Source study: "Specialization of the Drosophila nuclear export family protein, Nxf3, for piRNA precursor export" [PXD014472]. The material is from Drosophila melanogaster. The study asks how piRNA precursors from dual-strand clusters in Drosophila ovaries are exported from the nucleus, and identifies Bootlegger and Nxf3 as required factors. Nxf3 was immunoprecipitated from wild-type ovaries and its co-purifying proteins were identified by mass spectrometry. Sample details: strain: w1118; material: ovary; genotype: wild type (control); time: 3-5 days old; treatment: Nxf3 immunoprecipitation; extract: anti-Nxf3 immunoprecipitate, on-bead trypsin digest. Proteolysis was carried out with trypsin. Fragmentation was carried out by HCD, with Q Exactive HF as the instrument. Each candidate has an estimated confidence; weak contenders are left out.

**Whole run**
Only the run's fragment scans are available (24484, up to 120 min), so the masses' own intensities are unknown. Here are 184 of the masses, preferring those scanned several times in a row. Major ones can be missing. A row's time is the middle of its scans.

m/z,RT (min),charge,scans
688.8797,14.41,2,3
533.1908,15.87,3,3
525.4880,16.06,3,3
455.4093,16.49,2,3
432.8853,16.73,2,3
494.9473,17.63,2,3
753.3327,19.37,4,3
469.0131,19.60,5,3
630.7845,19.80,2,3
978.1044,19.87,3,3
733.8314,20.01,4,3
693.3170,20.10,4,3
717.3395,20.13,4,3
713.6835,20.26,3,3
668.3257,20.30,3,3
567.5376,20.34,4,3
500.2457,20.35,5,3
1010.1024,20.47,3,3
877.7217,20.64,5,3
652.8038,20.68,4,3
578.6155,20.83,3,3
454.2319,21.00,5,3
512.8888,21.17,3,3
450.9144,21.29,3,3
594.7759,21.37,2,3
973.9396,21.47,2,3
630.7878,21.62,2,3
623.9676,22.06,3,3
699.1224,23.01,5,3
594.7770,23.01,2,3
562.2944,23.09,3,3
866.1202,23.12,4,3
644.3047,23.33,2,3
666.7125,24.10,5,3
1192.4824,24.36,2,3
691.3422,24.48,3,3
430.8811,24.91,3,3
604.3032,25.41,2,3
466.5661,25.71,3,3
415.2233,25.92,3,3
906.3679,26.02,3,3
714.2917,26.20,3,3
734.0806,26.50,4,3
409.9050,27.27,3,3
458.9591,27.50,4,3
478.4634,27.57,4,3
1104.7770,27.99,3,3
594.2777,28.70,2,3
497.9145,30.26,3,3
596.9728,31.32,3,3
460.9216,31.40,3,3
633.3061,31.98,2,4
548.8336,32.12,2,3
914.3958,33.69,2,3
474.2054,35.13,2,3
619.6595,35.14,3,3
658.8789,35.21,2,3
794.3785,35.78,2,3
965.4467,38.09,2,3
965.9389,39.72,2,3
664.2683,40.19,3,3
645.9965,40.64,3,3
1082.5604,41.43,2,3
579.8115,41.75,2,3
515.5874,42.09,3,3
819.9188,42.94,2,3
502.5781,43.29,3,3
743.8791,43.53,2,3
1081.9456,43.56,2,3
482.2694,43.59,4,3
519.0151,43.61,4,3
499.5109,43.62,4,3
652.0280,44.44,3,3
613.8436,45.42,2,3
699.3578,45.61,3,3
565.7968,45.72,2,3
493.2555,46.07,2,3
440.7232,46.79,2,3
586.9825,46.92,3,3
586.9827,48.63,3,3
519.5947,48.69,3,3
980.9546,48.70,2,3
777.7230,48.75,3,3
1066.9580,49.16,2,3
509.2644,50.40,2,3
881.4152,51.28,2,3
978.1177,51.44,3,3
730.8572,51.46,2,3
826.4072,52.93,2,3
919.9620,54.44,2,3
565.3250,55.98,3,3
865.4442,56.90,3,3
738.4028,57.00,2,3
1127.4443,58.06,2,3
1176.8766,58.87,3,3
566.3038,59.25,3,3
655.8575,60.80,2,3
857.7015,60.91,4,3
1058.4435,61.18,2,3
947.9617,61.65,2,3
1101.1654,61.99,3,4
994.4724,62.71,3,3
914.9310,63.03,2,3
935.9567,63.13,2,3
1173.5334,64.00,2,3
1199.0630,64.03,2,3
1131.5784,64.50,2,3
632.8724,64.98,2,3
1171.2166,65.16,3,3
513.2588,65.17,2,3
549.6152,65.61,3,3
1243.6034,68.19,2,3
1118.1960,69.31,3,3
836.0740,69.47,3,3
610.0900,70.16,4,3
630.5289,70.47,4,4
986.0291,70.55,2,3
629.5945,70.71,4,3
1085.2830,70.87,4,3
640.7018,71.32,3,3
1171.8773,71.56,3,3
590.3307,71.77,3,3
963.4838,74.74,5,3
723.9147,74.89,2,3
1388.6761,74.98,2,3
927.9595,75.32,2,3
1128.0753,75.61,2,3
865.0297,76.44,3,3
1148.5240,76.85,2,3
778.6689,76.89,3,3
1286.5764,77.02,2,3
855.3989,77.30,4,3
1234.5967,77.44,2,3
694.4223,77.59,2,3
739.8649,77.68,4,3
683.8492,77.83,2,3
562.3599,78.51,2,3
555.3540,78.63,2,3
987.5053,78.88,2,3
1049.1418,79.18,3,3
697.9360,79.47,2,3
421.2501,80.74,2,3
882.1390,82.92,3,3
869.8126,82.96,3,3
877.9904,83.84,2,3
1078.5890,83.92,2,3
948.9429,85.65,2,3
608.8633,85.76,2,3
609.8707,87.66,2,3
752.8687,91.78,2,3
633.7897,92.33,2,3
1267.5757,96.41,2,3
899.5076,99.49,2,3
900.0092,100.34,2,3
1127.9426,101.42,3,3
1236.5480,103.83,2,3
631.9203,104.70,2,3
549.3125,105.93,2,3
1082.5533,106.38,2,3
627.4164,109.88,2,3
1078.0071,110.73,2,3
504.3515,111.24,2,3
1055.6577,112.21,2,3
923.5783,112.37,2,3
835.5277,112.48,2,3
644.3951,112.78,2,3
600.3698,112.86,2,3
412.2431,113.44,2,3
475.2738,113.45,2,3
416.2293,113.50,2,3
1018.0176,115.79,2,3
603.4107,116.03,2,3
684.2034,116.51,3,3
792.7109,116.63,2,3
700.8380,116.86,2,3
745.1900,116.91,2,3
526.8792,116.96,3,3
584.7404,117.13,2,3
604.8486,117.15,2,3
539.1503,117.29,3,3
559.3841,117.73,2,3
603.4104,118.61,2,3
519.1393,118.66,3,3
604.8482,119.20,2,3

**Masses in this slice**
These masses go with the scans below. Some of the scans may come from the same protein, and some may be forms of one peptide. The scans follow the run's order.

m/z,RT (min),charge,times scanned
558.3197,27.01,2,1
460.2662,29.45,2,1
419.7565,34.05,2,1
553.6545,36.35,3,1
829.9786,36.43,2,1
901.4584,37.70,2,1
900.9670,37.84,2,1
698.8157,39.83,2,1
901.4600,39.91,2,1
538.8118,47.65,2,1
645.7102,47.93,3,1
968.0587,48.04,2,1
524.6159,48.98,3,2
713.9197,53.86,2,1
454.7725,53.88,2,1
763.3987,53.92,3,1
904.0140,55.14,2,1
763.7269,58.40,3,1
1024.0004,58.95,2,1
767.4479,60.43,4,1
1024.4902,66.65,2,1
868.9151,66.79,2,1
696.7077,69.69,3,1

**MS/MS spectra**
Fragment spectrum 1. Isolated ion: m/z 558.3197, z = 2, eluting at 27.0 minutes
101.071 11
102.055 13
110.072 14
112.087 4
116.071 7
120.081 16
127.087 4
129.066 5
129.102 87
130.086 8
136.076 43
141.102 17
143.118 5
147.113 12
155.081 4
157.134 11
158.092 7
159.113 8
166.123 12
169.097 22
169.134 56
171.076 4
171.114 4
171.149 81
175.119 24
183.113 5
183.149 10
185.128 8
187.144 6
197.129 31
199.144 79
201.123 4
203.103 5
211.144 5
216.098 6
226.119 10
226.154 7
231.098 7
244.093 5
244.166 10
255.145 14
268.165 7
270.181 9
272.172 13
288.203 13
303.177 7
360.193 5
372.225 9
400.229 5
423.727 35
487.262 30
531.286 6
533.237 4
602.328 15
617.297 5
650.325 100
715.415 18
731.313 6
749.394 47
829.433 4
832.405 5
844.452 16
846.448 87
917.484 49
Marked peaks: 175.119 (y(1)), 272.172 (y(2)), 400.229 (y(3)), 487.262 (y(4)), 650.325 (y(5)), 749.394 (y(6)), 846.448 (y(7)), 423.727 (y(7)++), 917.484 (y(8)), 199.144 (b(2)), 270.181 (b(3)), 844.452 (b(8)), 158.092 (y(1)-NH3), 255.145 (y(2)-NH3), 171.149 (a(2)), 141.102 (int(AP-CO)), 143.118 (int(VA-CO)), 169.097 (int(AP)), 169.134 (int(PV-CO)), 171.114 (int(VA)), 197.129 (int(PV)), 216.098 (int(SQ)), 226.119 (int(QP)), 268.165 (int(VAP)), 360.193 (int(PVY)), 101.071 (imm. Q), 112.087 (imm. R-NH3), 136.076 (imm. Y)
Interpretation: VVAPVYSQPR
Chance of being right: 90%
Next best: none

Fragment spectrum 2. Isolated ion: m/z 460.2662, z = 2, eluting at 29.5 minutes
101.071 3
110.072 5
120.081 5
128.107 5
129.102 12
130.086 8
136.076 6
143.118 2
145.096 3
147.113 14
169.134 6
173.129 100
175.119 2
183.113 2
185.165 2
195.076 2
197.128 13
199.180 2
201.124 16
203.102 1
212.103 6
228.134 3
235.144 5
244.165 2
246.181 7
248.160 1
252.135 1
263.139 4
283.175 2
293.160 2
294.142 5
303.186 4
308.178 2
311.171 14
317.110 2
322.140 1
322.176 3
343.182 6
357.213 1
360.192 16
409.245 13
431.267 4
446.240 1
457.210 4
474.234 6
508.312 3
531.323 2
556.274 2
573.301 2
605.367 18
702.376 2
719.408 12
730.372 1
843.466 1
Marked peaks: 147.113 (y(1)), 246.181 (y(2)), 409.245 (y(3)), 508.312 (y(4)), 605.367 (y(5)), 303.186 (y(5)++), 719.408 (y(6)), 201.124 (b(2)), 129.102 (y(1)-H2O), 130.086 (y(1)-NH3), 702.376 (y(6)-NH3), 183.113 (b(2)-H2O), 173.129 (a(2)), 169.134 (int(PV-CO)), 197.128 (int(PV)), 212.103 (int(NP)), 228.134 (int(LN)), 235.144 (int(VY-CO)), 263.139 (int(VY)), 311.171 (int(NPV)), 360.192 (int(PVY)), 474.234 (int(NPVY)), 136.076 (imm. Y)
Interpretation: SLNPVYVK
Chance of being right: 99%
Next best: none

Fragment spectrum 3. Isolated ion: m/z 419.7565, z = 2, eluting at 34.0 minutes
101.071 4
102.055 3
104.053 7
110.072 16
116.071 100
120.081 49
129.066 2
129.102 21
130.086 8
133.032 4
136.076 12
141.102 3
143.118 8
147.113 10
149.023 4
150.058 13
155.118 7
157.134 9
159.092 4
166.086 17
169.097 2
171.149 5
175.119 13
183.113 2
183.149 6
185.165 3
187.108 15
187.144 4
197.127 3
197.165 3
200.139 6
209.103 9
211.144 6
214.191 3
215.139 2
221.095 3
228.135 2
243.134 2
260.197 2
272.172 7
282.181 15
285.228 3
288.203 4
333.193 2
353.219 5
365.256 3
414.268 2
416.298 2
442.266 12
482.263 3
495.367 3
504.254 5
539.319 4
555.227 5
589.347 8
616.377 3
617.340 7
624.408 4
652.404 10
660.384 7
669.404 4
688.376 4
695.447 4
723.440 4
Marked peaks: 116.071 (y(1)), 187.108 (y(2)), 442.266 (b(4)), 539.319 (b(5)), 652.404 (b(6)), 723.440 (b(7)), 169.097 (y(2)-H2O), 282.181 (y(3)-H2O), 353.219 (b(3)-H2O), 214.191 (a(2)), 414.268 (a(4)), 624.408 (a(6)), 695.447 (a(7)), 102.055 (imm. E)
Interpretation: KIEAPLAP
Chance of being right: 95%
Next best: none

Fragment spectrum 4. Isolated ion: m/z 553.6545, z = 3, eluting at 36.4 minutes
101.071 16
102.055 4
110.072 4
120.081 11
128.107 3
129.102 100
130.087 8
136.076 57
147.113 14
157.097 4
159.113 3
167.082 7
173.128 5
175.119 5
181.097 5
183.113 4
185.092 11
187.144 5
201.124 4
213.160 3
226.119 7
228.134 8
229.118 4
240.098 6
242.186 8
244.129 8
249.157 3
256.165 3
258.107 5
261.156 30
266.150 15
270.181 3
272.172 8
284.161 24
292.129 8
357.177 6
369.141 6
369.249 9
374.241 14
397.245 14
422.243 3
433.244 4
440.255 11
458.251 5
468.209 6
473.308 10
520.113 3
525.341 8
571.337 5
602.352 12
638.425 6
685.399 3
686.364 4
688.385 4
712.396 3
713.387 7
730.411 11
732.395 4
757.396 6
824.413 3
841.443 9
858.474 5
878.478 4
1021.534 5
Marked peaks: 147.113 (y(1)), 261.156 (y(2)), 374.241 (y(3)), 473.308 (y(4)), 602.352 (y(5)), 730.411 (y(6)), 858.474 (y(7)), 1021.534 (y(8)), 242.186 (b(2)), 525.341 (b(5)), 638.425 (b(6)), 129.102 (y(1)-H2O), 130.087 (y(1)-NH3), 244.129 (y(2)-NH3), 712.396 (y(6)-H2O), 713.387 (y(6)-NH3), 841.443 (y(7)-NH3), 266.150 (int(PSV-H2O)), 284.161 (int(PSV)), 357.177 (int(QEV)), 397.245 (int(PSVI)), 101.071 (imm. Q), 102.055 (imm. E), 136.076 (imm. Y)
Interpretation: IKPSVIYQQEVINK
Chance of being right: 99%
Next best: none

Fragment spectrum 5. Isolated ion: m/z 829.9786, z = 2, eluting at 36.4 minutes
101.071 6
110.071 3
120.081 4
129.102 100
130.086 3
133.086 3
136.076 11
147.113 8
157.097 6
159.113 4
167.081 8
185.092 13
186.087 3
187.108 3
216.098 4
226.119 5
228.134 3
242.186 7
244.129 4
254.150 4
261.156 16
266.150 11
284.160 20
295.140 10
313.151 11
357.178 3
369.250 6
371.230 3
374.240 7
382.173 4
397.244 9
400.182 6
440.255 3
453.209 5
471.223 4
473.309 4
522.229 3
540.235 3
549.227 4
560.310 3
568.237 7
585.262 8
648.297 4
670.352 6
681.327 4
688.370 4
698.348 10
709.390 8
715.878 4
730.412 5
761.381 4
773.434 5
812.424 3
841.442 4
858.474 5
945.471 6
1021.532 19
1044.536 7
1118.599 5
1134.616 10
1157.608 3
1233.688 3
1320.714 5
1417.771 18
The same neutral mass as scan 4, in a different charge state and at about the same time. Shared peaks include that scan's b(2), y(1), y(2), y(3), y(4), y(6), y(7) and y(8).
Marked peaks: 147.113 (y(1)), 261.156 (y(2)), 374.240 (y(3)), 473.309 (y(4)), 730.412 (y(6)), 858.474 (y(7)), 1021.532 (y(8)), 1134.616 (y(9)), 1233.688 (y(10)), 1320.714 (y(11)), 1417.771 (y(12)), 709.390 (y(12)++), 773.434 (y(13)++), 242.186 (b(2)), 129.102 (y(1)-H2O), 130.086 (y(1)-NH3), 244.129 (y(2)-NH3), 841.442 (y(7)-NH3), 266.150 (int(PSV-H2O)), 284.160 (int(PSV)), 357.178 (int(QEV)), 397.244 (int(PSVI)), 549.227 (int(YQQE)), 560.310 (int(PSVIY)), 688.370 (int(PSVIYQ)), 101.071 (imm. Q), 136.076 (imm. Y)
Interpretation: IKPSVIYQQEVINK
Chance of being right: 99%
Next best: none

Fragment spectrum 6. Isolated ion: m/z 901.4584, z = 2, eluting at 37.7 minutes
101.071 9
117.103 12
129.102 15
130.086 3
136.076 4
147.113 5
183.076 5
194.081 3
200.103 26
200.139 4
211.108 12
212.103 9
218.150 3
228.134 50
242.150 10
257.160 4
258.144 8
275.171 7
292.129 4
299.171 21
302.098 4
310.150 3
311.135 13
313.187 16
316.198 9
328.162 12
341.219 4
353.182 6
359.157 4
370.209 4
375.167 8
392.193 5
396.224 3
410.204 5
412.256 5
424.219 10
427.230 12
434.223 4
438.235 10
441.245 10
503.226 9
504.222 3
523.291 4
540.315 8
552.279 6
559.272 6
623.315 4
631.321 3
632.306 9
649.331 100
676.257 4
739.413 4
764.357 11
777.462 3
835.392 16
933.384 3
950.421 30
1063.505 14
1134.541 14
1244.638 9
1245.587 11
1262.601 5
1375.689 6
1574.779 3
Marked peaks: 147.113 (y(1)), 275.171 (y(2)), 438.235 (y(3)), 552.279 (y(4)), 649.331 (y(5)), 764.357 (y(6)), 835.392 (y(7)), 950.421 (y(8)), 1063.505 (y(9)), 1134.541 (y(10)), 1262.601 (y(11)), 1375.689 (y(12)), 1574.779 (y(14)), 228.134 (b(2)), 299.171 (b(3)), 427.230 (b(4)), 540.315 (b(5)), 739.413 (b(7)), 129.102 (y(1)-H2O), 130.086 (y(1)-NH3), 257.160 (y(2)-H2O), 258.144 (y(2)-NH3), 632.306 (y(5)-NH3), 211.108 (b(2)-NH3), 410.204 (b(4)-NH3), 523.291 (b(5)-NH3), 200.139 (a(2)), 200.103 (int(QA)), 212.103 (int(PN)), 242.150 (int(QL)), 292.129 (int(YQ)), 302.098 (int(N(+0.98)AD)), 313.187 (int(AQL)), 328.162 (int(QAQ)), 370.209 (int(QLQ)), 375.167 (int(PNY)), 441.245 (int(QAQL)), 503.226 (int(PNYQ)), 101.071 (imm. Q), 136.076 (imm. Y)
Interpretation: VQAQLQALN(+0.98)ADPNYQK
Chance of being right: 99%
Next best: none

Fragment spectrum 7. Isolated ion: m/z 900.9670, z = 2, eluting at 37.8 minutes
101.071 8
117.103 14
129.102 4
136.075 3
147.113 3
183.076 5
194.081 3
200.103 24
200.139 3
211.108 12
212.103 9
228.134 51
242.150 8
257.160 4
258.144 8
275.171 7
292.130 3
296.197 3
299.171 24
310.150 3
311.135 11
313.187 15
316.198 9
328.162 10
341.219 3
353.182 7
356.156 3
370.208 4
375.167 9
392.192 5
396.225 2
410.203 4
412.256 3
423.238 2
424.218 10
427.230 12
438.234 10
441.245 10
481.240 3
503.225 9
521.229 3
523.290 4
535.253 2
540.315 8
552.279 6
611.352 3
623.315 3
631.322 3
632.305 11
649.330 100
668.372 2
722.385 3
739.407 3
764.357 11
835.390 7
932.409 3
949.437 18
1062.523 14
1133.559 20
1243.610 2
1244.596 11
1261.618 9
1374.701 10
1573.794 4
Against scan 6, the neutral mass is about 0.98 Da lighter. Shared peaks include that scan's b(7), y(1), y(2), y(3), y(4), y(5), y(6) and y(7). Shifted by that mass: scan 6's y(8) to 949.437, y(9) to 1062.523, y(10) to 1133.559, y(11) to 1261.618, y(12) to 1374.701.
Marked peaks: 147.113 (y(1)), 275.171 (y(2)), 438.234 (y(3)), 552.279 (y(4)), 649.330 (y(5)), 764.357 (y(6)), 835.390 (y(7)), 949.437 (y(8)), 1062.523 (y(9)), 1133.559 (y(10)), 1261.618 (y(11)), 1374.701 (y(12)), 1573.794 (y(14)), 228.134 (b(2)), 299.171 (b(3)), 427.230 (b(4)), 540.315 (b(5)), 668.372 (b(6)), 739.407 (b(7)), 129.102 (y(1)-H2O), 257.160 (y(2)-H2O), 258.144 (y(2)-NH3), 535.253 (y(4)-NH3), 632.305 (y(5)-NH3), 932.409 (y(8)-NH3), 1243.610 (y(11)-H2O), 1244.596 (y(11)-NH3), 211.108 (b(2)-NH3), 410.203 (b(4)-NH3), 523.290 (b(5)-NH3), 722.385 (b(7)-NH3), 200.139 (a(2)), 200.103 (int(QA)), 212.103 (int(PN)), 242.150 (int(QL)), 292.130 (int(YQ)), 313.187 (int(AQL)), 328.162 (int(QAQ)), 370.208 (int(QLQ)), 375.167 (int(PNY)), 441.245 (int(QAQL)), 503.225 (int(PNYQ)), 101.071 (imm. Q), 136.075 (imm. Y)
Interpretation: VQAQLQALNADPNYQK
Chance of being right: 99%
Next best: none

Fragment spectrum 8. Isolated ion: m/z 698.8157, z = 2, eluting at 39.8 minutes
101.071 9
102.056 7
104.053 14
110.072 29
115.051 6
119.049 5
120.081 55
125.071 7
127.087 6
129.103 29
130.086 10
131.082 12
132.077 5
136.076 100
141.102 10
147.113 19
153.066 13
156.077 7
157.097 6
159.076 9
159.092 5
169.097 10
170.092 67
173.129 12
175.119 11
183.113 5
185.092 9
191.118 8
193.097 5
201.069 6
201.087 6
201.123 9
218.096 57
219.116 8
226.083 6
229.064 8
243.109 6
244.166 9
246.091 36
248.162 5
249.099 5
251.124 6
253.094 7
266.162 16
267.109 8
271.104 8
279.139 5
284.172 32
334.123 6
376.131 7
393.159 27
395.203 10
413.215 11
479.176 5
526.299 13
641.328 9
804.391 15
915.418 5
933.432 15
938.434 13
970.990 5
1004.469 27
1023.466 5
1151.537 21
Marked peaks: 147.113 (y(1)), 284.172 (y(2)), 413.215 (y(3)), 526.299 (y(4)), 641.328 (y(5)), 804.391 (y(6)), 933.432 (y(7)), 1004.469 (y(8)), 1151.537 (y(9)), 246.091 (b(2)), 393.159 (b(3)), 129.103 (y(1)-H2O), 130.086 (y(1)-NH3), 266.162 (y(2)-H2O), 395.203 (y(3)-H2O), 915.418 (y(7)-H2O), 229.064 (b(2)-NH3), 376.131 (b(3)-NH3), 218.096 (a(2)), 201.087 (int(AE)), 249.099 (int(EH-H2O)), 267.109 (int(EH)), 479.176 (int(AEYD)), 102.056 (imm. E), 104.053 (imm. M), 110.072 (imm. H), 120.081 (imm. F), 136.076 (imm. Y)
Interpretation: NMFAEYDIEHK
Chance of being right: 99%
Next best: none

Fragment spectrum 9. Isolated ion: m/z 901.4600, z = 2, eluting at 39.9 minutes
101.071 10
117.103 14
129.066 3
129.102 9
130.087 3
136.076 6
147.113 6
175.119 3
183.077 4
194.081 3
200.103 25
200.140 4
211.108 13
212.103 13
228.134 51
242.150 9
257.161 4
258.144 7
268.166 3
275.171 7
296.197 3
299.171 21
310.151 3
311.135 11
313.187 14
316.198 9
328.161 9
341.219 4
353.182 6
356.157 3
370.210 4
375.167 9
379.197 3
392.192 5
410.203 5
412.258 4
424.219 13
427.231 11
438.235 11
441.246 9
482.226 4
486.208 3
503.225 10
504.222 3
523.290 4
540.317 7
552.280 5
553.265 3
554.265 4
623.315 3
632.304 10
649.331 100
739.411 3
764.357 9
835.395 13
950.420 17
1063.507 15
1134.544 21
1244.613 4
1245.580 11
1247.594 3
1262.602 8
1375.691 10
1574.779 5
The same precursor as scan 6, but 2 min later. Shared peaks include scan 6's y(6), y(7), y(8), y(9), y(10), y(11), y(12) and y(14).
Marked peaks: 147.113 (y(1)), 275.171 (y(2)), 438.235 (y(3)), 552.280 (y(4)), 649.331 (y(5)), 764.357 (y(6)), 835.395 (y(7)), 950.420 (y(8)), 1063.507 (y(9)), 1134.544 (y(10)), 1262.602 (y(11)), 1375.691 (y(12)), 1574.779 (y(14)), 228.134 (b(2)), 299.171 (b(3)), 427.231 (b(4)), 540.317 (b(5)), 739.411 (b(7)), 129.102 (y(1)-H2O), 130.087 (y(1)-NH3), 257.161 (y(2)-H2O), 258.144 (y(2)-NH3), 632.304 (y(5)-NH3), 1245.580 (y(11)-NH3), 211.108 (b(2)-NH3), 410.203 (b(4)-NH3), 523.290 (b(5)-NH3), 200.140 (a(2)), 200.103 (int(QA)), 212.103 (int(PN)), 242.150 (int(QL)), 313.187 (int(AQL)), 328.161 (int(QAQ)), 370.210 (int(QLQ)), 375.167 (int(PNY)), 441.246 (int(QAQL)), 503.225 (int(PNYQ)), 101.071 (imm. Q), 136.076 (imm. Y)
Interpretation: VQAQLQALN(+0.98)ADPNYQK
Chance of being right: 99%
Next best: none

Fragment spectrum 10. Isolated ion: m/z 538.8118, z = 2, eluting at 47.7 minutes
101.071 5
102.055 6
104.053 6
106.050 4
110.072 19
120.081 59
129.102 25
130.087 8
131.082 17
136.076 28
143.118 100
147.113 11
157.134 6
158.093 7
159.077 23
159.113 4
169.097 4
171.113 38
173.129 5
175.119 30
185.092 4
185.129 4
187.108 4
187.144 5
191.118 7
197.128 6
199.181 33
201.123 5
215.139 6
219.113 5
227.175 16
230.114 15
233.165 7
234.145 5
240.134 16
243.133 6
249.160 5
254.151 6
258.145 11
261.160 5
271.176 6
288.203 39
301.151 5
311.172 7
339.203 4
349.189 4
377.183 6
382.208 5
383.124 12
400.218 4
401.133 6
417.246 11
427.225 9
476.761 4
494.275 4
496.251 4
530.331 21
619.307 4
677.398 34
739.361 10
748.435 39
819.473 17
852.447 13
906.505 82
Marked peaks: 175.119 (y(1)), 288.203 (y(2)), 417.246 (y(3)), 530.331 (y(4)), 677.398 (y(5)), 339.203 (y(5)++), 748.435 (y(6)), 819.473 (y(7)), 906.505 (y(8)), 171.113 (b(2)), 258.145 (b(3)), 400.218 (b(5)), 158.093 (y(1)-NH3), 271.176 (y(2)-NH3), 240.134 (b(3)-H2O), 311.172 (b(4)-H2O), 382.208 (b(5)-H2O), 143.118 (a(2)), 131.082 (int(SA-CO)), 159.077 (int(SA)), 159.113 (int(VS-CO)), 169.097 (int(VS-H2O)), 187.108 (int(VS)), 191.118 (int(AF-CO)), 215.139 (int(IE-CO)), 219.113 (int(AF)), 230.114 (int(SAA)), 233.165 (int(FI-CO)), 243.133 (int(IE)), 261.160 (int(FI)), 377.183 (int(SAAF)), 102.055 (imm. E), 120.081 (imm. F)
Interpretation: AVSAAFIEIR
Chance of being right: 99%
Next best: none

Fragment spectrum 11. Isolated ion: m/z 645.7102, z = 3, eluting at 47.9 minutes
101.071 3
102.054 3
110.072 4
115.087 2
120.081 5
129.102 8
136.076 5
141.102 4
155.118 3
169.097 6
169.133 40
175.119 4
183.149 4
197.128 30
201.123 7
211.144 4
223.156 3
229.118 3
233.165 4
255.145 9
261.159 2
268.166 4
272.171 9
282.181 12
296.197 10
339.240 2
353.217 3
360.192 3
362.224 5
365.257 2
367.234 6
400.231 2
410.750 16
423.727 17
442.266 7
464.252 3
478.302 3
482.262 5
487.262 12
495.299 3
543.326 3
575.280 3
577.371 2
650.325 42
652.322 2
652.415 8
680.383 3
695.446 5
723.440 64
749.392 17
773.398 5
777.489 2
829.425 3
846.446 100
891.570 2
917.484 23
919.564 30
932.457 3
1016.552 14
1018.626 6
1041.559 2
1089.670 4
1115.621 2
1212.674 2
Relative to scan 1, the neutral mass is about 819.48 Da heavier. The peaks in common include that scan's y(2), y(3), y(4), y(5), y(6), y(7), y(7)++ and y(8). Moved by the same mass: scan 1's b(2) to 1018.626 (b(10) here), b(3) to 1089.670 (b(11) here).
Marked peaks: 175.119 (y(1)), 272.171 (y(2)), 400.231 (y(3)), 487.262 (y(4)), 650.325 (y(5)), 749.392 (y(6)), 846.446 (y(7)), 423.727 (y(7)++), 917.484 (y(8)), 1016.552 (y(9)), 1115.621 (y(10)), 1212.674 (y(11)), 442.266 (b(4)), 723.440 (b(7)), 362.224 (b(7)++), 410.750 (b(8)++), 919.564 (b(9)), 1018.626 (b(10)), 1089.670 (b(11)), 255.145 (y(2)-NH3), 829.425 (y(7)-NH3), 353.217 (b(3)-H2O), 261.159 (b(5)-H2O++), 695.446 (a(7)), 891.570 (a(9)), 141.102 (int(AP-CO)), 169.097 (int(AP)), 169.133 (int(PV-CO)), 183.149 (int(PL-CO)), 197.128 (int(PV)), 211.144 (int(PL)), 268.166 (int(APV)), 282.181 (int(APL)), 296.197 (int(PVV)), 360.192 (int(PVY)), 367.234 (int(APVV)), 478.302 (int(PLAPV)), 575.280 (int(PVYSQ)), 577.371 (int(PLAPVV)), 101.071 (imm. Q), 102.054 (imm. E), 136.076 (imm. Y)
Interpretation: KIEAPLAPVVAPVYSQPR
Chance of being right: 99%
Next best: none

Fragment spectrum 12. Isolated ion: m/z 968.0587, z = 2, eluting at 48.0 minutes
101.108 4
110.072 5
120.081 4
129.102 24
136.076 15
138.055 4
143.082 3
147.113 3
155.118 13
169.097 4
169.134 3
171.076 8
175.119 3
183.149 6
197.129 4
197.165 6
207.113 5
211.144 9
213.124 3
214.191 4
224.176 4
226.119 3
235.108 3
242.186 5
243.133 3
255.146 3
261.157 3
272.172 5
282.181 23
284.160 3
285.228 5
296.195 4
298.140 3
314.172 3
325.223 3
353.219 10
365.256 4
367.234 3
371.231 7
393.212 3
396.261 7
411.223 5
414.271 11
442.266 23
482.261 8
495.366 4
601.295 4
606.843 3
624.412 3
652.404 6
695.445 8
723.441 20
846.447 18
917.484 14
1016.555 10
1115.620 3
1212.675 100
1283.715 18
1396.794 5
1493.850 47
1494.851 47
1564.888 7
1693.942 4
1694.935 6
The same neutral mass as scan 11, in a different charge state and at about the same time. Shared peaks include that scan's b(7), y(1), y(2), y(7), y(8), y(9), y(10) and y(11).
Marked peaks: 175.119 (y(1)), 272.172 (y(2)), 846.447 (y(7)), 917.484 (y(8)), 1016.555 (y(9)), 1115.620 (y(10)), 1212.675 (y(11)), 606.843 (y(11)++), 1283.715 (y(12)), 1396.794 (y(13)), 1493.850 (y(14)), 1564.888 (y(15)), 1693.942 (y(16)), 242.186 (b(2)), 371.231 (b(3)), 442.266 (b(4)), 652.404 (b(6)), 723.441 (b(7)), 255.146 (y(2)-NH3), 224.176 (b(2)-H2O), 353.219 (b(3)-H2O), 101.108 (a(1)), 214.191 (a(2)), 414.271 (a(4)), 624.412 (a(6)), 695.445 (a(7)), 169.097 (int(AP)), 169.134 (int(PV-CO)), 183.149 (int(PL-CO)), 197.129 (int(PV)), 211.144 (int(PL)), 226.119 (int(QP)), 243.133 (int(IE)), 282.181 (int(APL)), 296.195 (int(PVV)), 298.140 (int(EAP)), 314.172 (int(IEA)), 367.234 (int(APVV)), 411.223 (int(IEAP)), 136.076 (imm. Y), 1494.851 (y(14) iso1), 1694.935 (y(16) iso1)
Interpretation: KIEAPLAPVVAPVYSQPR
Chance of being right: 99%
Next best: none

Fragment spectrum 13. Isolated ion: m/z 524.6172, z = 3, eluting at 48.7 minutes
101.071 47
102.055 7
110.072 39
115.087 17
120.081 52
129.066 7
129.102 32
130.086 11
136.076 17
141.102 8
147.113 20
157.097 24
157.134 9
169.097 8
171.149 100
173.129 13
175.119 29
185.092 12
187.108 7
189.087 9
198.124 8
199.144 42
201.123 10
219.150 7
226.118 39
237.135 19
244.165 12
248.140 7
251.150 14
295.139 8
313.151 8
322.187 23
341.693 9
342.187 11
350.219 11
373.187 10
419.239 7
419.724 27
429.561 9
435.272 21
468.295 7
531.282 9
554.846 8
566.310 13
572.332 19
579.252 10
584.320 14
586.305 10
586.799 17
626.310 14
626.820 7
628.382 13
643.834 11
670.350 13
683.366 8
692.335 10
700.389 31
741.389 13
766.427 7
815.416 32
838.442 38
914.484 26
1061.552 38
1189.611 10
Marked peaks: 175.119 (y(1)), 322.187 (y(2)), 435.272 (y(3)), 572.332 (y(4)), 700.389 (y(5)), 815.416 (y(6)), 914.484 (y(7)), 1061.552 (y(8)), 531.282 (y(8)++), 1189.611 (y(9)), 643.834 (y(10)++), 429.561 (y(10)+++), 199.144 (b(2)), 683.366 (y(5)-NH3), 342.187 (y(5)-NH3++), 586.305 (y(9)-H2O++), 586.799 (y(9)-NH3++), 171.149 (a(2)), 157.097 (int(SP-CO)), 169.097 (int(VS-H2O)), 185.092 (int(SP)), 187.108 (int(VS)), 198.124 (int(PQ-CO)), 226.118 (int(PQ)), 251.150 (int(HL)), 295.139 (int(SPQ-H2O)), 313.151 (int(SPQ)), 373.187 (int(PQF)), 101.071 (imm. Q), 110.072 (imm. H), 120.081 (imm. F)
Interpretation: VVSPQFVDQHLFR
Chance of being right: 99%
Next best: none

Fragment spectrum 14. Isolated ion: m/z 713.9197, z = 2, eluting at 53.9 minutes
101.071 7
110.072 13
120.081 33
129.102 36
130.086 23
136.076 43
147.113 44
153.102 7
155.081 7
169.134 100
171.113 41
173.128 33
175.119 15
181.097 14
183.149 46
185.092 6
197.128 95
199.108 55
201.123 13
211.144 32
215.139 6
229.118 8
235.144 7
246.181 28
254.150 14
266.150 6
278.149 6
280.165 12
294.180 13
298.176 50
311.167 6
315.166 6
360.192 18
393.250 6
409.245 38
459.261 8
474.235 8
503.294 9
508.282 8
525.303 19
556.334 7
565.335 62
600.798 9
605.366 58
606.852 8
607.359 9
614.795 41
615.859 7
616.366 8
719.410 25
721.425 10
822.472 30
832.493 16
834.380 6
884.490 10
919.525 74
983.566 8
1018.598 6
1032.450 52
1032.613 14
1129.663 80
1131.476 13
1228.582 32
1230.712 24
Relative to scan 2, this peptide measures about 507.31 Da heavier. Recurring here: scan 2's y(1), y(2), y(3), y(5) and y(6).
Marked peaks: 147.113 (y(1)), 246.181 (y(2)), 409.245 (y(3)), 605.366 (y(5)), 719.410 (y(6)), 832.493 (y(7)), 1032.613 (y(9)), 1129.663 (y(10)), 565.335 (y(10)++), 1230.712 (y(11)), 615.859 (y(11)++), 197.128 (b(2)), 298.176 (b(3)), 822.472 (b(8)), 919.525 (b(9)), 1018.598 (b(10)), 129.102 (y(1)-H2O), 130.086 (y(1)-NH3), 556.334 (y(10)-H2O++), 606.852 (y(11)-H2O++), 280.165 (b(3)-H2O), 169.134 (a(2)), 171.113 (int(PT-CO)), 173.128 (int(LS-CO)), 181.097 (int(PT-H2O)), 183.149 (int(PL-CO)), 199.108 (int(PT)), 201.123 (int(LS)), 211.144 (int(PL)), 315.166 (int(SLN)), 360.192 (int(PVY)), 459.261 (int(PVYV)), 474.235 (int(NPVY)), 525.303 (int(PLSLN)), 136.076 (imm. Y), 607.359 (y(11)-H2O++ iso1), 616.366 (y(11)++ iso1)
Interpretation: VPTPLSLNPVYVK
Chance of being right: 99%
Next best: none

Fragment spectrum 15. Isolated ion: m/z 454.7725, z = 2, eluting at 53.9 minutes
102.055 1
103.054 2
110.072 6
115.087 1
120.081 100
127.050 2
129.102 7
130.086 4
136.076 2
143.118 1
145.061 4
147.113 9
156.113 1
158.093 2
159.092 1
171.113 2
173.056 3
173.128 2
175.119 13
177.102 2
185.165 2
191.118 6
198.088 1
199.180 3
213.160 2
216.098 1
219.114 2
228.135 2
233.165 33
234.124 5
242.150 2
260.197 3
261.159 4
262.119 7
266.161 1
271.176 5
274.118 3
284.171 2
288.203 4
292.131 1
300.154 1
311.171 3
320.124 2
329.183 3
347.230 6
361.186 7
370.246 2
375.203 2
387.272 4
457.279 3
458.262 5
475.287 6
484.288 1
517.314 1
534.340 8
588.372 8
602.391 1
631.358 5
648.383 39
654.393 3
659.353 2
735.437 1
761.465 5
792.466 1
Marked peaks: 175.119 (y(1)), 288.203 (y(2)), 387.272 (y(3)), 534.340 (y(4)), 648.383 (y(5)), 761.465 (y(6)), 261.159 (b(2)), 375.203 (b(3)), 158.093 (y(1)-NH3), 271.176 (y(2)-NH3), 370.246 (y(3)-NH3), 517.314 (y(4)-NH3), 631.358 (y(5)-NH3), 233.165 (a(2)), 185.165 (int(VL-CO)), 213.160 (int(VL)), 228.135 (int(IN)), 234.124 (int(NF-CO)), 262.119 (int(NF)), 361.186 (int(NFV)), 120.081 (imm. F)
Interpretation: FINFVLR
Chance of being right: 99%
Next best: none

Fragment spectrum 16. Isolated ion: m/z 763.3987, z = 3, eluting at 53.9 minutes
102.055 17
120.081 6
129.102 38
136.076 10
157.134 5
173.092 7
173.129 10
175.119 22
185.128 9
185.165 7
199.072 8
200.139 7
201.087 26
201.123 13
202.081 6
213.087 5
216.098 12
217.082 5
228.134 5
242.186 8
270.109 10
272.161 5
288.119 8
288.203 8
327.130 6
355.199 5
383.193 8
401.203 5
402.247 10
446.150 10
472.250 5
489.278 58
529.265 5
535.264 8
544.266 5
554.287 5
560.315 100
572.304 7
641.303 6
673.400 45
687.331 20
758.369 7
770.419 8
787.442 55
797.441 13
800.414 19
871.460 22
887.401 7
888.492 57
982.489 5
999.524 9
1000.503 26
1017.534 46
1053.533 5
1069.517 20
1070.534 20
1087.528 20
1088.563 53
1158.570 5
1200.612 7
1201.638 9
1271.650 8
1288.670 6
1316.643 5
Marked peaks: 175.119 (y(1)), 288.203 (y(2)), 402.247 (y(3)), 489.278 (y(4)), 560.315 (y(5)), 673.400 (y(6)), 787.442 (y(7)), 888.492 (y(8)), 1017.534 (y(9)), 1088.563 (y(10)), 242.186 (b(2)), 572.304 (b(5)), 687.331 (b(6)), 800.414 (b(7)), 871.460 (b(8)), 1000.503 (b(9)), 1087.528 (b(10)), 544.266 (b(10)++), 1200.612 (b(11)), 1271.650 (b(12)), 472.250 (y(4)-NH3), 770.419 (y(7)-NH3), 999.524 (y(9)-H2O), 982.489 (b(9)-H2O), 1069.517 (b(10)-H2O), 535.264 (b(10)-H2O++), 157.134 (int(IA-CO)), 173.092 (int(AE-CO)), 173.129 (int(SL-CO)), 185.128 (int(IA)), 199.072 (int(SE-H2O)), 200.139 (int(NL-CO)), 201.087 (int(AE)), 201.123 (int(SL)), 202.081 (int(NS)), 216.098 (int(TN)), 217.082 (int(SE)), 228.134 (int(NL)), 270.109 (int(AES-H2O)), 272.161 (int(SLA)), 288.119 (int(AES)), 401.203 (int(IAES)), 446.150 (int(NSED)), 102.055 (imm. E)
Interpretation: LKNSEDIAESLAETNLASNIR
Chance of being right: 99%
Next best: none

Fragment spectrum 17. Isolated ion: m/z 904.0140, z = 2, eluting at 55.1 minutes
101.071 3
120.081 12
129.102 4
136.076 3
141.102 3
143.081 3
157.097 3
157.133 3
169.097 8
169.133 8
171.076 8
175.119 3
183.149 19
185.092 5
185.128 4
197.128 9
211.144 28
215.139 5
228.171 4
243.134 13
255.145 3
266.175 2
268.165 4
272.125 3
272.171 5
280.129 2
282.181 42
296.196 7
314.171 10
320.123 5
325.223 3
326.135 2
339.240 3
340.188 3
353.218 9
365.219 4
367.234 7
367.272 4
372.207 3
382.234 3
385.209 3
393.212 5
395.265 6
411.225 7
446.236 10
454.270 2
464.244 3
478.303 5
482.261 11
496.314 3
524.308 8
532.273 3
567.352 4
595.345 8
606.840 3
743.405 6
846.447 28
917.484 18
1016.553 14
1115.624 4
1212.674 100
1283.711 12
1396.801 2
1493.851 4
Against scan 12, the neutral mass is about 128.09 Da lighter. Recurring here: scan 12's y(8), y(9), y(10), y(11), y(11)++, y(12), y(13) and y(14). Shifted by that mass: scan 12's b(3) to 243.134 (b(2) here), b(4) to 314.171 (b(3) here), b(6) to 524.308 (b(5) here), b(7) to 595.345 (b(6) here).
Marked peaks: 175.119 (y(1)), 272.171 (y(2)), 846.447 (y(7)), 917.484 (y(8)), 1016.553 (y(9)), 1115.624 (y(10)), 1212.674 (y(11)), 606.840 (y(11)++), 1283.711 (y(12)), 1396.801 (y(13)), 1493.851 (y(14)), 243.134 (b(2)), 314.171 (b(3)), 411.225 (b(4)), 524.308 (b(5)), 595.345 (b(6)), 255.145 (y(2)-NH3), 393.212 (b(4)-H2O), 215.139 (a(2)), 496.314 (a(5)), 567.352 (a(6)), 141.102 (int(AP-CO)), 157.133 (int(LA-CO)), 169.097 (int(AP)), 169.133 (int(PV-CO)), 183.149 (int(PL-CO)), 185.128 (int(LA)), 197.128 (int(PV)), 211.144 (int(PL)), 268.165 (int(APV)), 282.181 (int(APL)), 296.196 (int(PVV)), 353.218 (int(APLA)), 367.234 (int(APVV)), 478.303 (int(PLAPV)), 101.071 (imm. Q), 136.076 (imm. Y)
Interpretation: IEAPLAPVVAPVYSQPR
Chance of being right: 99%
Next best: none

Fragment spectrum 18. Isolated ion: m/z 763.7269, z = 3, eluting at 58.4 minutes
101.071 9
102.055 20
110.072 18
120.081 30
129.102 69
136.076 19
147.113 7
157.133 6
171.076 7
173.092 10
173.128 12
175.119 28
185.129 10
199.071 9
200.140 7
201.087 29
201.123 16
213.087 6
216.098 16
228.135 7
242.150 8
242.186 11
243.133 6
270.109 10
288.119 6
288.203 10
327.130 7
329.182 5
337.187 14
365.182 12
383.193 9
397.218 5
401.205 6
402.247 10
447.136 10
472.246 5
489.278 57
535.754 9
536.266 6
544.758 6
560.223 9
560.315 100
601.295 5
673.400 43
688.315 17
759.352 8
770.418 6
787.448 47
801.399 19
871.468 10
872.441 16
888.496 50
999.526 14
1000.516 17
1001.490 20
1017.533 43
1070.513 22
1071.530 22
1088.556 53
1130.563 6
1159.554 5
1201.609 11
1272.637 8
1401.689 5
Relative to scan 16, the neutral mass is about 0.98 Da heavier. Shared peaks include that scan's y(2), y(3), y(4), y(5), y(6), y(7), y(8) and y(9). Moved by the same mass, divided by the ion's charge: scan 16's b(6) to 688.315, b(7) to 801.399, b(8) to 872.441, b(9) to 1001.490, b(10)++ to 544.758.
Marked peaks: 175.119 (y(1)), 288.203 (y(2)), 402.247 (y(3)), 489.278 (y(4)), 560.315 (y(5)), 673.400 (y(6)), 787.448 (y(7)), 888.496 (y(8)), 1017.533 (y(9)), 242.186 (b(2)), 688.315 (b(6)), 801.399 (b(7)), 401.205 (b(7)++), 872.441 (b(8)), 1001.490 (b(9)), 544.758 (b(10)++), 1201.609 (b(11)), 601.295 (b(11)++), 1272.637 (b(12)), 1401.689 (b(13)), 472.246 (y(4)-NH3), 770.418 (y(7)-NH3), 871.468 (y(8)-NH3), 999.526 (y(9)-H2O), 1000.516 (y(9)-NH3), 1070.513 (b(10)-H2O), 535.754 (b(10)-H2O++), 157.133 (int(IA-CO)), 173.092 (int(AE-CO)), 173.128 (int(SL-CO)), 185.129 (int(IA)), 200.140 (int(NL-CO)), 201.087 (int(AE)), 201.123 (int(SL)), 216.098 (int(TN)), 228.135 (int(NL)), 270.109 (int(AES-H2O)), 288.119 (int(AES)), 329.182 (int(TNL)), 447.136 (int(N(+0.98)SED)), 102.055 (imm. E)
Interpretation: LKN(+0.98)SEDIAESLAETNLASNIR
Chance of being right: 90%
Next best: none

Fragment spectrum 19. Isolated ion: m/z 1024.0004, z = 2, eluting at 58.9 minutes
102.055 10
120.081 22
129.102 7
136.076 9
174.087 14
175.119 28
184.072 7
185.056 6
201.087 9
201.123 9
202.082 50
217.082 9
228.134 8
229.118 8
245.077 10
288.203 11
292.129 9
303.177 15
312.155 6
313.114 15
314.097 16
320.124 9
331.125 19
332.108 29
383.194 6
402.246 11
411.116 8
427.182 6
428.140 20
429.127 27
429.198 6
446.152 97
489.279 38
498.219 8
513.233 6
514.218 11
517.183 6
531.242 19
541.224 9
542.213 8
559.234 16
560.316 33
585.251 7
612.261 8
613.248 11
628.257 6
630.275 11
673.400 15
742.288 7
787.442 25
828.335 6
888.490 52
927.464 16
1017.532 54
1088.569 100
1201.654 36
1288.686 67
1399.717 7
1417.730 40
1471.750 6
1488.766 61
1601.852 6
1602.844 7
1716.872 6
Relative to scan 16, the neutral mass is about 241.19 Da lighter. Shared peaks include scan 16's y(3), y(4), y(5), y(6), y(7), y(8), y(9) and y(10). Shifted by that mass: scan 16's b(5) to 331.125 (b(3) here), b(6) to 446.152 (b(4) here), b(7) to 559.234 (b(5) here), b(8) to 630.275 (b(6) here).
Marked peaks: 175.119 (y(1)), 288.203 (y(2)), 402.246 (y(3)), 489.279 (y(4)), 560.316 (y(5)), 673.400 (y(6)), 787.442 (y(7)), 888.490 (y(8)), 1017.532 (y(9)), 1088.569 (y(10)), 1201.654 (y(11)), 1288.686 (y(12)), 1417.730 (y(13)), 1488.766 (y(14)), 1601.852 (y(15)), 1716.872 (y(16)), 202.082 (b(2)), 331.125 (b(3)), 446.152 (b(4)), 559.234 (b(5)), 630.275 (b(6)), 1399.717 (y(13)-H2O), 1471.750 (y(14)-NH3), 184.072 (b(2)-H2O), 185.056 (b(2)-NH3), 313.114 (b(3)-H2O), 314.097 (b(3)-NH3), 428.140 (b(4)-H2O), 429.127 (b(4)-NH3), 541.224 (b(5)-H2O), 542.213 (b(5)-NH3), 612.261 (b(6)-H2O), 613.248 (b(6)-NH3), 742.288 (b(7)-NH3), 828.335 (b(8)-H2O), 174.087 (a(2)), 531.242 (a(5)), 201.087 (int(AE)), 201.123 (int(SL)), 217.082 (int(SE)), 228.134 (int(NL)), 229.118 (int(DI)), 245.077 (int(ED)), 332.108 (int(SED)), 429.198 (int(EDIA)), 102.055 (imm. E), 1602.844 (y(15) iso1)
Interpretation: NSEDIAESLAETNLASNIR
Chance of being right: 99%
Next best: none

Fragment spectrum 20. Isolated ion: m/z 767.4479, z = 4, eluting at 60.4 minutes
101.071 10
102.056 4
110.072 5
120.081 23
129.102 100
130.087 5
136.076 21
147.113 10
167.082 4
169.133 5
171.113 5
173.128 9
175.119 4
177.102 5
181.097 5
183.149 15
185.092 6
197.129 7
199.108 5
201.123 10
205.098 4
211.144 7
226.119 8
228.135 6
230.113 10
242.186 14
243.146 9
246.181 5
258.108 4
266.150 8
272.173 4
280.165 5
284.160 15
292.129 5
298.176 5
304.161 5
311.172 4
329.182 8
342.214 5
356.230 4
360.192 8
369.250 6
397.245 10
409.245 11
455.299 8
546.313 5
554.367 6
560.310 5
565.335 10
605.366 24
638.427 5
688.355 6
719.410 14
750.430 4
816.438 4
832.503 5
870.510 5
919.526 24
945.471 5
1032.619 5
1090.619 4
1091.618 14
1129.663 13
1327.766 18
Relative to scan 4, this peptide measures about 1407.82 Da heavier. Recurring here: that scan's b(2), b(6) and y(1).
Marked peaks: 147.113 (y(1)), 246.181 (y(2)), 409.245 (y(3)), 605.366 (y(5)), 719.410 (y(6)), 919.526 (y(8)), 1032.619 (y(9)), 1129.663 (y(10)), 565.335 (y(10)++), 1327.766 (y(12)), 242.186 (b(2)), 638.427 (b(6)), 870.510 (b(15)++), 129.102 (y(1)-H2O), 130.087 (y(1)-NH3), 266.150 (int(PSV-H2O)), 280.165 (int(VPT-H2O)), 284.160 (int(PSV)), 298.176 (int(VPT)), 311.172 (int(NPV)), 342.214 (int(NKV)), 356.230 (int(INK)), 360.192 (int(PVY)), 397.245 (int(PSVI)), 455.299 (int(VINK)), 560.310 (int(PSVIY)), 101.071 (imm. Q), 102.056 (imm. E), 136.076 (imm. Y)
Interpretation: IKPSVIYQQEVINKVPTPLSLNPVYVK
Chance of being right: 90%
Next best: none

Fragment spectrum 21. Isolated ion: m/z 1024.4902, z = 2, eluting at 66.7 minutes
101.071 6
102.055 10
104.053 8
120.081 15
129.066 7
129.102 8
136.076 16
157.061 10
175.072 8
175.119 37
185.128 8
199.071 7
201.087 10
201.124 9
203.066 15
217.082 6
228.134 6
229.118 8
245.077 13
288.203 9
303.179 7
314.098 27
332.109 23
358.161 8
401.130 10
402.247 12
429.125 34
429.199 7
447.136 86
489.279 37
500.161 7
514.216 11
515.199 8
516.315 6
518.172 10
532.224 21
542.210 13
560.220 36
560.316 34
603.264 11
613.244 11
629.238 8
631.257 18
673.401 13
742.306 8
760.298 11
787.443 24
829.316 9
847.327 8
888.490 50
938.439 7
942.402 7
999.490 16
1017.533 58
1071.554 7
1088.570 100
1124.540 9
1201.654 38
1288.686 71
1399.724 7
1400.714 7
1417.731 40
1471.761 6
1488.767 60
Compared with scan 19, this peptide measures about 0.98 Da heavier. Recurring here: that scan's y(7), y(8), y(9), y(10), y(11), y(12), y(13) and y(14). Shifted by that mass: that scan's b(2) to 203.066, b(3) to 332.109, b(4) to 447.136, b(5) to 560.220, b(6) to 631.257.
Marked peaks: 175.119 (y(1)), 288.203 (y(2)), 402.247 (y(3)), 489.279 (y(4)), 560.316 (y(5)), 673.401 (y(6)), 787.443 (y(7)), 888.490 (y(8)), 1017.533 (y(9)), 1088.570 (y(10)), 1201.654 (y(11)), 1288.686 (y(12)), 1417.731 (y(13)), 1488.767 (y(14)), 203.066 (b(2)), 332.109 (b(3)), 447.136 (b(4)), 560.220 (b(5)), 631.257 (b(6)), 760.298 (b(7)), 847.327 (b(8)), 1399.724 (y(13)-H2O), 1400.714 (y(13)-NH3), 314.098 (b(3)-H2O), 429.125 (b(4)-H2O), 542.210 (b(5)-H2O), 613.244 (b(6)-H2O), 829.316 (b(8)-H2O), 942.402 (b(9)-H2O), 175.072 (a(2)), 532.224 (a(5)), 603.264 (a(6)), 185.128 (int(IA)), 199.071 (int(SE-H2O)), 201.087 (int(AE)), 201.124 (int(SL)), 217.082 (int(SE)), 228.134 (int(NL)), 229.118 (int(DI)), 245.077 (int(ED)), 358.161 (int(EDI)), 429.199 (int(EDIA)), 102.055 (imm. E)
Interpretation: N(+0.98)SEDIAESLAETNLASNIR
Chance of being right: 99%
Next best: none

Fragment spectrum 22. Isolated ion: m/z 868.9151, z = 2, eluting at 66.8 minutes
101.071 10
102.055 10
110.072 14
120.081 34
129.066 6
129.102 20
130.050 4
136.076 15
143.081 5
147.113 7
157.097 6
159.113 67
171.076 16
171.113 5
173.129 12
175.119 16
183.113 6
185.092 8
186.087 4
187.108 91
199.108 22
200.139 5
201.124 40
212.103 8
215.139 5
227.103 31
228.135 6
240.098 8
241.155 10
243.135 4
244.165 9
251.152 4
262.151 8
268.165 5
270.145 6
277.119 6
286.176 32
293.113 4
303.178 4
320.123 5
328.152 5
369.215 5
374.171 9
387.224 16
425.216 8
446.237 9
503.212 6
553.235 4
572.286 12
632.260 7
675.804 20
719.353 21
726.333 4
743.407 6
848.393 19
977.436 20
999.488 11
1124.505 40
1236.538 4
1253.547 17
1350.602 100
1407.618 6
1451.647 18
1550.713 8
Marked peaks: 175.119 (y(1)), 262.151 (y(2)), 425.216 (y(3)), 572.286 (y(4)), 719.353 (y(5)), 848.393 (y(6)), 977.436 (y(7)), 1124.505 (y(8)), 1253.547 (y(9)), 1350.602 (y(10)), 675.804 (y(10)++), 1451.647 (y(11)), 726.333 (y(11)++), 1550.713 (y(12)), 187.108 (b(2)), 286.176 (b(3)), 387.224 (b(4)), 268.165 (b(3)-H2O), 369.215 (b(4)-H2O), 159.113 (a(2)), 171.113 (int(TP-CO)), 173.129 (int(VT-CO)), 183.113 (int(VT-H2O)), 199.108 (int(TP)), 201.124 (int(VT)), 227.103 (int(PE)), 277.119 (int(EF)), 328.152 (int(TPE)), 374.171 (int(PEF)), 503.212 (int(PEFE)), 632.260 (int(PEFEE)), 102.055 (imm. E), 120.081 (imm. F), 136.076 (imm. Y)
Interpretation: SVVTPEFEEFFYSR
Chance of being right: 99%
Next best: none

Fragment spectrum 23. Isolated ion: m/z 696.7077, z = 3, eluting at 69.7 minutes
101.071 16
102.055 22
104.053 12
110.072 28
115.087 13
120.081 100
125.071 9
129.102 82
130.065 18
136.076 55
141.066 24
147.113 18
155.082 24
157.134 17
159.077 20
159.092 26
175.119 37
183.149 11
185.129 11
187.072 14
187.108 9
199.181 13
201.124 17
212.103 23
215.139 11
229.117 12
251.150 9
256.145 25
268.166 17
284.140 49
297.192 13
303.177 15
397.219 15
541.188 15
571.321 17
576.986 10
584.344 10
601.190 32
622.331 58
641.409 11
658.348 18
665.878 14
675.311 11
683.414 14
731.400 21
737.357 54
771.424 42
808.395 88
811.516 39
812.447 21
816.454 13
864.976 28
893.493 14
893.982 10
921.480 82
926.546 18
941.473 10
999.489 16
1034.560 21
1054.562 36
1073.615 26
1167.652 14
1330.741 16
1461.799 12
Marked peaks: 175.119 (y(1)), 622.331 (y(5)), 737.357 (y(6)), 808.395 (y(7)), 921.480 (y(8)), 1034.560 (y(9)), 658.348 (b(6)), 771.424 (b(7)), 1054.562 (b(9)), 1167.652 (b(10)), 102.055 (imm. E), 120.081 (imm. F), 159.092 (imm. W)
Interpretation: SKDVEVIPWIIADSNFVR
Chance of being right: 90%
Next best: none

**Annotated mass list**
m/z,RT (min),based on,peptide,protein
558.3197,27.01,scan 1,VVAPVYSQPR,Cp36
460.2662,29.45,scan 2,SLNPVYVK,Cp36
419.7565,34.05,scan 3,KIEAPLAP,Cp36
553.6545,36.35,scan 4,IKPSVIYQQEVINK,Cp36
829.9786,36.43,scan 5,IKPSVIYQQEVINK,Cp36
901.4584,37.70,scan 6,VQAQLQALN(+0.98)ADPNYQK,Cp36
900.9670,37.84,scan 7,VQAQLQALNADPNYQK,Cp36
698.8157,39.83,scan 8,NMFAEYDIEHK,Pmm2
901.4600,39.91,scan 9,VQAQLQALN(+0.98)ADPNYQK,Cp36
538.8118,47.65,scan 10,AVSAAFIEIR,orb-RD
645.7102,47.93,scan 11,KIEAPLAPVVAPVYSQPR,Cp36
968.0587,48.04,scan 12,KIEAPLAPVVAPVYSQPR,Cp36
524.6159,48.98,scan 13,VVSPQFVDQHLFR,Cp36
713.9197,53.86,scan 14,VPTPLSLNPVYVK,Cp36
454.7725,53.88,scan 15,FINFVLR,Pmm2
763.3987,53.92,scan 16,LKNSEDIAESLAETNLASNIR,Cp36
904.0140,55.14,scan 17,IEAPLAPVVAPVYSQPR,Cp36
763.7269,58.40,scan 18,LKN(+0.98)SEDIAESLAETNLASNIR,Cp36
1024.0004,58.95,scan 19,NSEDIAESLAETNLASNIR,Cp36
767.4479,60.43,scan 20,IKPSVIYQQEVINKVPTPLSLNPVYVK,Cp36
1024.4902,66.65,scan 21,N(+0.98)SEDIAESLAETNLASNIR,Cp36
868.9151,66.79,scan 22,SVVTPEFEEFFYSR,Pmm2
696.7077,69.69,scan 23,SKDVEVIPWIIADSNFVR,orb-RD

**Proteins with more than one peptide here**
- Scans 1, 2, 3, 4, 5, 6, 7, 9, 11, 12, 13, 14, 16, 17, 18, 19, 20 and 21: 12 peptides of Chorion protein S36 (Cp36, P07182). These scans cover residues 82-118, 124-136, 187-213 and 220-237 of its 284 residues.
- Scans 8, 15 and 22: 3 peptides of Phosphomannomutase (Pmm2, Q9VTZ6). These scans cover residues 26-39, 105-111 and 148-158 of its 254 residues.
- Scans 10 and 23: 2 peptides of AT10306p (orb-RD, C7LAC0). These scans cover residues 668-685 and 752-761 of its 922 residues.